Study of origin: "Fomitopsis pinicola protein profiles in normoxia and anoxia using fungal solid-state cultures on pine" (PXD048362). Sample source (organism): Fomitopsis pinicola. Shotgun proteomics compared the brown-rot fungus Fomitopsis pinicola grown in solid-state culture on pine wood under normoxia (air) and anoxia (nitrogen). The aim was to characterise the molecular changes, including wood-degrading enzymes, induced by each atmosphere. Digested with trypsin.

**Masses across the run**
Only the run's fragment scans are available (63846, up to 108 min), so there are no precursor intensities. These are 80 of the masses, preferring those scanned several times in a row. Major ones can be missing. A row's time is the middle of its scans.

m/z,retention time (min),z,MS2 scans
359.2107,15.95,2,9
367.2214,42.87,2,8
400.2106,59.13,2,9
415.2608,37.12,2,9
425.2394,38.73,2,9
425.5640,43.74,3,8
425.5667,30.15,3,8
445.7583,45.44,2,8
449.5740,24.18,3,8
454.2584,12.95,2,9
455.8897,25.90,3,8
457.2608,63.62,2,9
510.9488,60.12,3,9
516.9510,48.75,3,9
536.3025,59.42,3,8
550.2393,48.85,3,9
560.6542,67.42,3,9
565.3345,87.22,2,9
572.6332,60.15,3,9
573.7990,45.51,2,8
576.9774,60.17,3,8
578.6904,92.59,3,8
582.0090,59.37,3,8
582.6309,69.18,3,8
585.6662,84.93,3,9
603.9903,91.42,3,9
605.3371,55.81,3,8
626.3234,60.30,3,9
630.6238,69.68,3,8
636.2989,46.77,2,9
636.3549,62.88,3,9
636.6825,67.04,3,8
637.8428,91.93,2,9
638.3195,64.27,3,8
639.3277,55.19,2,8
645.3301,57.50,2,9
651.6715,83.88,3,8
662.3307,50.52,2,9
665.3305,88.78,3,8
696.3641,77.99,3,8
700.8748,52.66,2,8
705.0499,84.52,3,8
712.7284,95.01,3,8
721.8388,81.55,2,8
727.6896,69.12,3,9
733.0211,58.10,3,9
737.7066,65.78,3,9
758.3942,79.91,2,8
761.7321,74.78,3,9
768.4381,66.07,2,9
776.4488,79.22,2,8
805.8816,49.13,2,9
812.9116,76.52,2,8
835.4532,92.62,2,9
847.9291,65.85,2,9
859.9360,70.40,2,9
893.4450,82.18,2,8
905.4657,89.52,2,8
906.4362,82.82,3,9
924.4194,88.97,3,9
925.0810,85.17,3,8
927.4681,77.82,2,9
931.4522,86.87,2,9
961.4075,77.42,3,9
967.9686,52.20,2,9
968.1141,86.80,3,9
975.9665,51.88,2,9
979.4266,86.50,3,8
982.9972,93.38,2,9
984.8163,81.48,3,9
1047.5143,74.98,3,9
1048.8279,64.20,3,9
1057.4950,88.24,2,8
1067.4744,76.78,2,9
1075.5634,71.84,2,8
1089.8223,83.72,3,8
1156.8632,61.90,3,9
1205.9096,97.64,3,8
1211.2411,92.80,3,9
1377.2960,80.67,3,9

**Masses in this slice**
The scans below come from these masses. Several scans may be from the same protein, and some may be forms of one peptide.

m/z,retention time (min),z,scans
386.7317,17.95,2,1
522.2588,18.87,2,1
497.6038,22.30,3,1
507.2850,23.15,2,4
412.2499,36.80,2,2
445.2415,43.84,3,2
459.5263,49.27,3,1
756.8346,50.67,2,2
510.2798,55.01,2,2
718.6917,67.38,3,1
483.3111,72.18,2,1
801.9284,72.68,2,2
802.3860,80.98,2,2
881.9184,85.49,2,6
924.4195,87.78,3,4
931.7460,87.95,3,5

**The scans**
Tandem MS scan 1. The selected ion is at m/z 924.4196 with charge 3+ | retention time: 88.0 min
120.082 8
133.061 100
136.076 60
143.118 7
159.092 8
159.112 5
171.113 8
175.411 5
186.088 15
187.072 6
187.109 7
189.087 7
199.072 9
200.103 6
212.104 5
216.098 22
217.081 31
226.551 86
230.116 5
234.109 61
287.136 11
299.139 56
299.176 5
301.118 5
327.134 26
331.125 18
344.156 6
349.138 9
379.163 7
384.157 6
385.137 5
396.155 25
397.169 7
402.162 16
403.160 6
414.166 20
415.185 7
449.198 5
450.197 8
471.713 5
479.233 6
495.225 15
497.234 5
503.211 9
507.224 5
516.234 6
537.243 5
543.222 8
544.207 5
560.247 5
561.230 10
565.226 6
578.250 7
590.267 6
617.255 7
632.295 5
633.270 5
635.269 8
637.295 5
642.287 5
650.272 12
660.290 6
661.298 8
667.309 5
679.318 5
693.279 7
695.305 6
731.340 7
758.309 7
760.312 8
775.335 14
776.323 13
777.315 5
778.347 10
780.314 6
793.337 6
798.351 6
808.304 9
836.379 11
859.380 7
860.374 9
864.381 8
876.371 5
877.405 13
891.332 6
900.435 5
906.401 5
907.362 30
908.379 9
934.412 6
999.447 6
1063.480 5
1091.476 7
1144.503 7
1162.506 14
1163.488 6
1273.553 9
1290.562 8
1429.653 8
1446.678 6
Candidate: YYSVFDTTNAQVGIANTQYTNADTN
P(correct): 0.99
Other contenders: nothing close
From: Peptidase A1 domain-containing protein (FOMPIDRAFT_60461, S8FDJ0, Fomitopsis schrenkii)
Labelled peaks:
mz,ion
133.061,y1 +N
234.109,y2 +T
349.138,y3 +D
635.269,y6 +TNA
327.134,b2 +YY
414.166,b3 +S
660.290,b5 +VF
775.335,b6 +D
876.371,b7 +T
1091.476,b9 +TN
1162.506,b10 +A
1290.562,b11 +Q
1446.678,b13 +VG
216.098,y2-H2O
217.081,y2-NH3
331.125,y3-H2O
402.162,y4-H2O
617.255,y6-H2O
780.314,y7-H2O
908.379,y8-H2O
396.155,b3-H2O
495.225,b4-H2O
642.287,b5-H2O
1144.503,b10-H2O
1273.553,b11-NH3
1429.653,b13-NH3
299.139,a2
1063.480,a9
143.118,int(GI-CO)
159.112,int(SV-CO)
171.113,int(GI)
186.088,int(NA)
187.072,int(AD)
187.109,int(SV)
200.103,int(AQ)
212.104,int(TQ-H2O)
230.116,int(TQ)
287.136,int(TNA)
344.156,int(NTQ)
379.163,int(YTN)
450.197,int(YTNA)
507.224,int(NTQY)
120.082,F immonium
136.076,Y immonium

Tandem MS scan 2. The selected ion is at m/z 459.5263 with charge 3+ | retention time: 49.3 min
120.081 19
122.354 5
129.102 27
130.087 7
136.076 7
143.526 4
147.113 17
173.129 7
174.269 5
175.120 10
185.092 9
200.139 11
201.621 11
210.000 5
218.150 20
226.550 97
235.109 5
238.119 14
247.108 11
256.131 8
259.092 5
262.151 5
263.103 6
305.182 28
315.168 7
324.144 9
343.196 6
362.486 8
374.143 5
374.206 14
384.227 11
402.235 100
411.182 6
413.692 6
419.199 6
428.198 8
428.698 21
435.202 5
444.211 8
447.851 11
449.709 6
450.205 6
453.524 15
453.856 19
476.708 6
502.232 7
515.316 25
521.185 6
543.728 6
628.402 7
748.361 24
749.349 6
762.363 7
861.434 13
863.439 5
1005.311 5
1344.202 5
Candidate: unassigned
Part of the spectrum fits: VKDFEEILPSAK (3+), giving y1 147.113, y2 218.150, y3 305.182, b3 343.196, y4 402.235, y5 515.316, y6 628.402, b7 861.434

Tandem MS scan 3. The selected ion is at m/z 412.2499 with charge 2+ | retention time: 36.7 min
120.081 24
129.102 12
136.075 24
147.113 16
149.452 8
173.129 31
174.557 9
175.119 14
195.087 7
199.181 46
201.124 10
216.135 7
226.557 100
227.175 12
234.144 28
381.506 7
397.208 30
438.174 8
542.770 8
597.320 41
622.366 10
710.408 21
Candidate: ILSIYSK
P(correct): 0.99
Other contenders: nothing close
From: Alanine--tRNA ligase (ALA1, S8E422, Fomitopsis schrenkii)
Labelled peaks:
mz,ion
147.113,y1 +K
234.144,y2 +S
397.208,y3 +Y
597.320,y5 +SI
710.408,y6 +L
227.175,b2 +IL
129.102,y1-H2O
216.135,y2-H2O
199.181,a2
173.129,int(LS-CO)
201.124,int(LS)
136.075,Y immonium

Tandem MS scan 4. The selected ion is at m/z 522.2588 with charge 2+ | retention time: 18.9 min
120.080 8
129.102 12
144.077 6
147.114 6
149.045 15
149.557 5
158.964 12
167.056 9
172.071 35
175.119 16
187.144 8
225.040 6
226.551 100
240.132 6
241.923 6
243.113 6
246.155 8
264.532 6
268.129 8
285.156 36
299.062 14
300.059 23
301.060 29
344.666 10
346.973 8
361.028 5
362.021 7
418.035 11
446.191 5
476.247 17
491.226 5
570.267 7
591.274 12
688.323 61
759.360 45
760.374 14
Candidate: NGIAPDTEAR
P(correct): 0.99
Other contenders: nothing close
From: Alanine--tRNA ligase (ALA1, S8E422, Fomitopsis schrenkii)
Labelled peaks:
mz,ion
175.119,y1 +R
246.155,y2 +A
476.247,y4 +TE
591.274,y5 +D
688.323,y6 +P
344.666,y6 2+
759.360,y7 +A
172.071,b2 +NG
285.156,b3 +I
268.129,b3-NH3
144.077,a2

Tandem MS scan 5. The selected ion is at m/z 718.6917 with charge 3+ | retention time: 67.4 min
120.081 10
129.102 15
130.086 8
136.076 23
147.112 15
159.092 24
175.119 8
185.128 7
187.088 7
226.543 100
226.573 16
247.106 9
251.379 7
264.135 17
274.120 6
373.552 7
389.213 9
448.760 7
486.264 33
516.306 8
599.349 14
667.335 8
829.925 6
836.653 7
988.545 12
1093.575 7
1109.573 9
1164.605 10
Candidate: QYWLDQGVAEDHILPGNAK
P(correct): 0.90
Other contenders: nothing close
From: Alanine--tRNA ligase (ALA1, S8E422, Fomitopsis schrenkii)
Labelled peaks:
mz,ion
147.112,y1 +K
389.213,y4 +GNA
486.264,y5 +P
599.349,y6 +L
1093.575,y10
1164.605,y11 +A
129.102,y1-H2O
130.086,y1-NH3
829.925,y16-H2O 2+
274.120,b2-H2O
264.135,a2
136.076,Y immonium
159.092,W immonium

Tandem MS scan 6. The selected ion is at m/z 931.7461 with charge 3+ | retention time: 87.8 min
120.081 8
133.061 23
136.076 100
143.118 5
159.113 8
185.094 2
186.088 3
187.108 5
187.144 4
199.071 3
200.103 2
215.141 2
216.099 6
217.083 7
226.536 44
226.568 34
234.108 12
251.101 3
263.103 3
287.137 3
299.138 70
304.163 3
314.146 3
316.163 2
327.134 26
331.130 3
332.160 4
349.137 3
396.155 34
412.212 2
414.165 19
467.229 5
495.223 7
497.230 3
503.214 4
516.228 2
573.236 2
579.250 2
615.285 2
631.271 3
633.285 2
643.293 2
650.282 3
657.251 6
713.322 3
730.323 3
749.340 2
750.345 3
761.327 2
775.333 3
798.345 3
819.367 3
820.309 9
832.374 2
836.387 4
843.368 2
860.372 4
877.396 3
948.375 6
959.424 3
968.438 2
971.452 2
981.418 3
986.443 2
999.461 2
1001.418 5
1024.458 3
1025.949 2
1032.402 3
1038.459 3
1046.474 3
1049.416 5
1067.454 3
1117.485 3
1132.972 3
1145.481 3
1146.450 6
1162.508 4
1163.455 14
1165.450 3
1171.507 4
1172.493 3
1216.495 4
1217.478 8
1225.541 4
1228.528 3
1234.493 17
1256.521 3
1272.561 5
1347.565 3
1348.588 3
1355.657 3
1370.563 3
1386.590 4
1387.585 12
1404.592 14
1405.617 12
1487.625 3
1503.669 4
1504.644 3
Compared with scan 1, this peptide measures about 21.98 Da heavier. Recurring here: that scan's b2, b3, b6, b10, y1 and y2. Shifted by that mass: that scan's y6 to 657.251.
Candidate: YYSVFDTTNAQVGIANTQYTNADTN with a sodium ion in place of a proton (+21.982 Da); the site is not settled
P(correct): 0.90
Other contenders: nothing close
From: Peptidase A1 domain-containing protein (FOMPIDRAFT_60461, S8FDJ0, Fomitopsis schrenkii)
Labelled peaks:
mz,ion
133.061,y1 +N
234.108,y2 +T
657.251,y6
820.309,y7 +Y
948.375,y8 +Q
1049.416,y9 +T
1163.455,y10 +N
1234.493,y11 +A
1347.565,y12 +I
1404.592,y13 +G
1503.669,y14 +V
877.396,y24 3+
327.134,b2 +YY
414.165,b3 +S
775.333,b6 +VFD
1162.508,b10
216.099,y2-H2O
217.083,y2-NH3
1216.495,y11-H2O
1217.478,y11-NH3
1386.590,y13-H2O
1387.585,y13-NH3
396.155,b3-H2O
495.223,b4-H2O
959.424,b8-H2O
1145.481,b10-NH3
1272.561,b11-H2O
299.138,a2
159.113,int(SV-CO)
186.088,int(NA)
187.108,int(SV)
200.103,int(AQ)
251.101,int(YS)
263.103,int(FD)
287.137,int(TNA)
314.146,int(NAQ)
120.081,F immonium
136.076,Y immonium

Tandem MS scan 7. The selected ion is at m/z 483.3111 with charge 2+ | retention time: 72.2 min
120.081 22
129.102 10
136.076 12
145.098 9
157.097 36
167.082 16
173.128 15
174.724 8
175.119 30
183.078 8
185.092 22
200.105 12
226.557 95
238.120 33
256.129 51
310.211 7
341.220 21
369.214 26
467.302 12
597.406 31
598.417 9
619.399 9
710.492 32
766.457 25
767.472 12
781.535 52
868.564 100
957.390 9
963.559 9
Candidate: none found

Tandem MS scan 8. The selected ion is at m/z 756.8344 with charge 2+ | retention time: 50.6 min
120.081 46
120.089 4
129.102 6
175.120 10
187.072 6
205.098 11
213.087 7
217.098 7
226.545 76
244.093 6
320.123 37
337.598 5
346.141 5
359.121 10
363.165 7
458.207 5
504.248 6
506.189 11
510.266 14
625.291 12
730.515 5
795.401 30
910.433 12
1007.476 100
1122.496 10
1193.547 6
Candidate: FGDADPDGIDTAYR
P(correct): 0.99
Other contenders: nothing close
From: Alanine--tRNA ligase (ALA1, S8E422, Fomitopsis schrenkii)
Labelled peaks:
mz,ion
175.120,y1 +R
510.266,y4 +TAY
625.291,y5 +D
795.401,y7 +GI
910.433,y8 +D
1007.476,y9 +P
504.248,y9 2+
1122.496,y10 +D
1193.547,y11 +A
205.098,b2 +FG
320.123,b3 +D
506.189,b5 +AD
187.072,int(DA)
213.087,int(DP)
244.093,int(GDA)
359.121,int(GDAD)
120.081,F immonium

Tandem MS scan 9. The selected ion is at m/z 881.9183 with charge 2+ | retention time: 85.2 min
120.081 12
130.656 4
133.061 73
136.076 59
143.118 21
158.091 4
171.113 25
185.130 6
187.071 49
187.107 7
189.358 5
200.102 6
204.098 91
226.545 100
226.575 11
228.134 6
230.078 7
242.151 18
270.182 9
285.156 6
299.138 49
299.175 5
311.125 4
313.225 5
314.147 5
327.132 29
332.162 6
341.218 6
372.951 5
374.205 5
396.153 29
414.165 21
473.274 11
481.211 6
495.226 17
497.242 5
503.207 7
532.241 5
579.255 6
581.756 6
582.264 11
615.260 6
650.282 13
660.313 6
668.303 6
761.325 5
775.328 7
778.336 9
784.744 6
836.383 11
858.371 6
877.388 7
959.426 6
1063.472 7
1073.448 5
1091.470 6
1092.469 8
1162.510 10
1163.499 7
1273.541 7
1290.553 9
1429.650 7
Against scan 1, this peptide measures about 1008.41 Da lighter. Recurring here: that scan's b2, b3, b6, b9, b10, b11 and y1.
Candidate: YYSVFDTTNAQVGIAN
P(correct): 0.99
Other contenders: nothing close
From: Peptidase A1 domain-containing protein (FOMPIDRAFT_60461, S8FDJ0, Fomitopsis schrenkii)
Labelled peaks:
mz,ion
133.061,y1 +N
204.098,y2 +A
374.205,y4 +GI
473.274,y5 +V
327.132,b2 +YY
414.165,b3 +S
660.313,b5 +VF
775.328,b6 +D
1091.470,b9 +TTN
1162.510,b10 +A
1290.553,b11 +Q
187.071,y2-NH3
396.153,b3-H2O
495.226,b4-H2O
858.371,b7-H2O
959.426,b8-H2O
1073.448,b9-H2O
1273.541,b11-NH3
1429.650,b13-NH3
299.138,a2
1063.472,a9
143.118,int(GI-CO)
171.113,int(GI)
185.130,int(IA)
187.107,int(SV)
200.102,int(AQ)
228.134,int(QV)
242.151,int(GIA)
270.182,int(VGI)
285.156,int(QVG)
314.147,int(NAQ)
341.218,int(VGIA)
497.242,int(YSVF)
120.081,F immonium
136.076,Y immonium
1092.469,b9 M+1

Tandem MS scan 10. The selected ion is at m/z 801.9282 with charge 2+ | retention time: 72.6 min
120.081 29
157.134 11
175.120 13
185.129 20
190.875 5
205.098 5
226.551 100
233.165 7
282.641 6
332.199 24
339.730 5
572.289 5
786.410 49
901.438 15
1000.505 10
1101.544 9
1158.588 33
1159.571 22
Candidate: AIFLGTVDPQSDLAR
P(correct): 0.99
Other contenders: nothing close
From: Alanine--tRNA ligase (ALA1, S8E422, Fomitopsis schrenkii)
Labelled peaks:
mz,ion
175.120,y1 +R
786.410,y7
901.438,y8 +D
1000.505,y9 +V
1101.544,y10 +T
1158.588,y11 +G
185.129,b2 +AI
332.199,b3 +F
157.134,a2
120.081,F immonium

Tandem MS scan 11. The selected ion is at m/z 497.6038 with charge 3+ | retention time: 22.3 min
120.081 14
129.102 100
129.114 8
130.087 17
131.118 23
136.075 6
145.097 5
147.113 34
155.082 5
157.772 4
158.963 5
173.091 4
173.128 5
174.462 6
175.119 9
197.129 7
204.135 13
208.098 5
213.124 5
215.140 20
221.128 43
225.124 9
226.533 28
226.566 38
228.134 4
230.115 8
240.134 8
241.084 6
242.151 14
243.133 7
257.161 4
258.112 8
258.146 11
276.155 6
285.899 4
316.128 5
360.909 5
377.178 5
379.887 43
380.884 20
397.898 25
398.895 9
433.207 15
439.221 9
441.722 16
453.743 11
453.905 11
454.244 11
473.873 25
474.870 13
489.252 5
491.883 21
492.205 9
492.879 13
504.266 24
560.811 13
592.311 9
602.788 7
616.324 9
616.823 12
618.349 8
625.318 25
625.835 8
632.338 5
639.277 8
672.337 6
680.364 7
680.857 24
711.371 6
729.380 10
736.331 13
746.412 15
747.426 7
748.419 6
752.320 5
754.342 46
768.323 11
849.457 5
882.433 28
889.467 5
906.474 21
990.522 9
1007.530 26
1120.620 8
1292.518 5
Candidate: IQELTGTRPYQGK
P(correct): 0.99
Other contenders: nothing close
From: Alanine--tRNA ligase (ALA1, S8E422, Fomitopsis schrenkii)
Labelled peaks:
mz,ion
147.113,y1 +K
204.135,y2 +G
592.311,y5 +PYQ
748.419,y6 +R
849.457,y7 +T
906.474,y8 +G
453.743,y8 2+
1007.530,y9 +T
504.266,y9 2+
1120.620,y10 +L
560.811,y10 2+
242.151,b2 +IQ
129.102,y1-H2O
130.087,y1-NH3
889.467,y8-NH3
616.324,y11-H2O 2+
616.823,y11-NH3 2+
680.364,y12-H2O 2+
680.857,y12-NH3 2+
225.124,b2-NH3
625.318,b6-NH3
129.114,R immonium
136.075,Y immonium
454.244,y8 2+ M+1

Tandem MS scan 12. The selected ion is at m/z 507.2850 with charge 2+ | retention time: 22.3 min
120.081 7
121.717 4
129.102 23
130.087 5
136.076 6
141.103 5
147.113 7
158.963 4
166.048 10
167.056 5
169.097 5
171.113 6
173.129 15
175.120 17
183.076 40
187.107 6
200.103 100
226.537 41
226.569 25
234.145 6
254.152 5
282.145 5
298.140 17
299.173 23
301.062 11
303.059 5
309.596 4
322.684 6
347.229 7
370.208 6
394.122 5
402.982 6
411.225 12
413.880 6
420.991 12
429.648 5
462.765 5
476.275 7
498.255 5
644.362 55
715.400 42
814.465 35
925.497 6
Candidate: AQVAPAELSK
P(correct): 0.99
Other contenders: nothing close
From: Alanine--tRNA ligase (ALA1, S8E422, Fomitopsis schrenkii)
Labelled peaks:
mz,ion
147.113,y1 +K
234.145,y2 +S
347.229,y3 +L
476.275,y4 +E
644.362,y6 +PA
322.684,y6 2+
715.400,y7 +A
814.465,y8 +V
200.103,b2 +AQ
299.173,b3 +V
370.208,b4 +A
129.102,y1-H2O
130.087,y1-NH3
925.497,y9-NH3
462.765,y9-H2O 2+
183.076,b2-NH3
282.145,b3-NH3
141.103,int(AP-CO)
169.097,int(AP)
171.113,int(VA)
298.140,int(PAE)
411.225,int(PAEL)
498.255,int(PAELS)

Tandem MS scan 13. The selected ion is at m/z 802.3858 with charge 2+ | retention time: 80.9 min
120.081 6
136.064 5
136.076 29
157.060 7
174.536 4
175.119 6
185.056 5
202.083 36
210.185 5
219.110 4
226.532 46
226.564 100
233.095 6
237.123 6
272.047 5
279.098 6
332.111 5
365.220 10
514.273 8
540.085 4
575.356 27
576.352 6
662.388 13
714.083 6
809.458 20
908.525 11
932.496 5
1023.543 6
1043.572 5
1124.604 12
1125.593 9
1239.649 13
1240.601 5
Candidate: SNYDTDVFSPIFAK
P(correct): 0.99
Other contenders: nothing close
From: Alanine--tRNA ligase (ALA1, S8E422, Fomitopsis schrenkii)
Labelled peaks:
mz,ion
365.220,y3 +FAK
575.356,y5 +PI
662.388,y6 +S
809.458,y7 +F
908.525,y8 +V
1124.604,y10 +TD
202.083,b2 +SN
185.056,b2-NH3
279.098,int(YD)
332.111,int(DTD)
120.081,F immonium
136.076,Y immonium

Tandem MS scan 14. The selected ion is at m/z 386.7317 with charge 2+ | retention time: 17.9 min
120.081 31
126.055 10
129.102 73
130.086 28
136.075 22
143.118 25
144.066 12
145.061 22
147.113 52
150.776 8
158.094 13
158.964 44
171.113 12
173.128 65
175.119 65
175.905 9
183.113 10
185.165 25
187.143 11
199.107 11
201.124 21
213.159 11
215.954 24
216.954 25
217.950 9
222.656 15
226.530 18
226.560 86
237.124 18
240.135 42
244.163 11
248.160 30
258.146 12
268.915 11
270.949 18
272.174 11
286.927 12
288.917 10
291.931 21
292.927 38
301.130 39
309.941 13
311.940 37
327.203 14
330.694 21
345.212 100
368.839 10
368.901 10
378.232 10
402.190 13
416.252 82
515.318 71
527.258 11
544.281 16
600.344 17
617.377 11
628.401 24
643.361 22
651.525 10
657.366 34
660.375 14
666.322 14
Candidate: GSLVAPTK
P(correct): 0.99
Other contenders: nothing close
From: Alanine--tRNA ligase (ALA1, S8E422, Fomitopsis schrenkii)
Labelled peaks:
mz,ion
147.113,y1 +K
248.160,y2 +T
345.212,y3 +P
416.252,y4 +A
515.318,y5 +V
628.401,y6 +L
145.061,b2 +GS
258.146,b3 +L
129.102,y1-H2O
130.086,y1-NH3
327.203,y3-H2O
240.135,b3-H2O

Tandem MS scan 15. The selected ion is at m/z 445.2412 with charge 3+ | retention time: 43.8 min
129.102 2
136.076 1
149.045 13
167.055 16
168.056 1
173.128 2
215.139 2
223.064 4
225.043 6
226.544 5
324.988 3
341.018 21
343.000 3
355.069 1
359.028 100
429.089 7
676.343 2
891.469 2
Candidate: IESISKDWISR
P(correct): 0.60
Other contenders: nothing close
From: Alanine--tRNA ligase (ALA1, S8E422, Fomitopsis schrenkii), if the peptide is right
Labelled peaks:
mz,ion
676.343,y5
891.469,y7 +SK
215.139,a2

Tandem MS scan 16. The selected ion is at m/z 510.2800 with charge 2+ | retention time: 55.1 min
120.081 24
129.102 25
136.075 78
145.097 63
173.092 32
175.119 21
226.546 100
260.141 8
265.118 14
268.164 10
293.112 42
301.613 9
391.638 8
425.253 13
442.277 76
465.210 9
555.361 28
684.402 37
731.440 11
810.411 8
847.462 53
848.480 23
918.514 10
Candidate: TAYEIPGLR
P(correct): 0.99
Other contenders: nothing close
From: Alanine--tRNA ligase (ALA1, S8E422, Fomitopsis schrenkii)
Labelled peaks:
mz,ion
175.119,y1 +R
442.277,y4 +PGL
555.361,y5 +I
684.402,y6 +E
847.462,y7 +Y
173.092,b2 +TA
425.253,y4-NH3
145.097,a2
265.118,int(YE-CO)
268.164,int(IPG)
293.112,int(YE)
136.075,Y immonium

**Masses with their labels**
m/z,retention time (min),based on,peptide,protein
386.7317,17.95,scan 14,GSLVAPTK,ALA1
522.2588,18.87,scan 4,NGIAPDTEAR,ALA1
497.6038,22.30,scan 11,IQELTGTRPYQGK,ALA1
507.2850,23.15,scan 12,AQVAPAELSK,ALA1
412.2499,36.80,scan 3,ILSIYSK,ALA1
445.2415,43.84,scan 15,IESISKDWISR (uncertain),"ALA1, if the peptide is right"
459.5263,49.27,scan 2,not assigned,-
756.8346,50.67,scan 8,FGDADPDGIDTAYR,ALA1
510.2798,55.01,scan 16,TAYEIPGLR,ALA1
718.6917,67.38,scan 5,QYWLDQGVAEDHILPGNAK,ALA1
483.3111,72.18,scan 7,not assigned,-
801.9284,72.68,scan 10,AIFLGTVDPQSDLAR,ALA1
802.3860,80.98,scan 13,SNYDTDVFSPIFAK,ALA1
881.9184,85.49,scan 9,YYSVFDTTNAQVGIAN,Peptidase A1 domain-containing protein (S8FDJ0)
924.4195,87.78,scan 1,YYSVFDTTNAQVGIANTQYTNADTN,Peptidase A1 domain-containing protein (S8FDJ0)
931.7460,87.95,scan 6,"YYSVFDTTNAQVGIANTQYTNADTN plus a sodium ion in place of a proton (+21.982 Da), site not determined",Peptidase A1 domain-containing protein (S8FDJ0)

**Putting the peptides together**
- Scans 1, 6 and 9: 2 peptides of Peptidase A1 domain-containing protein (FOMPIDRAFT_60461, S8FDJ0, Fomitopsis schrenkii). These scans cover residues 411-435 of its 435 residues.
- Scans 3, 4, 5, 8, 10, 11, 12, 13, 14 and 16: 10 peptides of Alanine--tRNA ligase (ALA1, S8E422, Fomitopsis schrenkii). These scans cover residues 55-69, 148-176, 260-300, 505-511, 625-632, 641-650 and 674-682 of its 958 residues. Scan 15 may belong here too.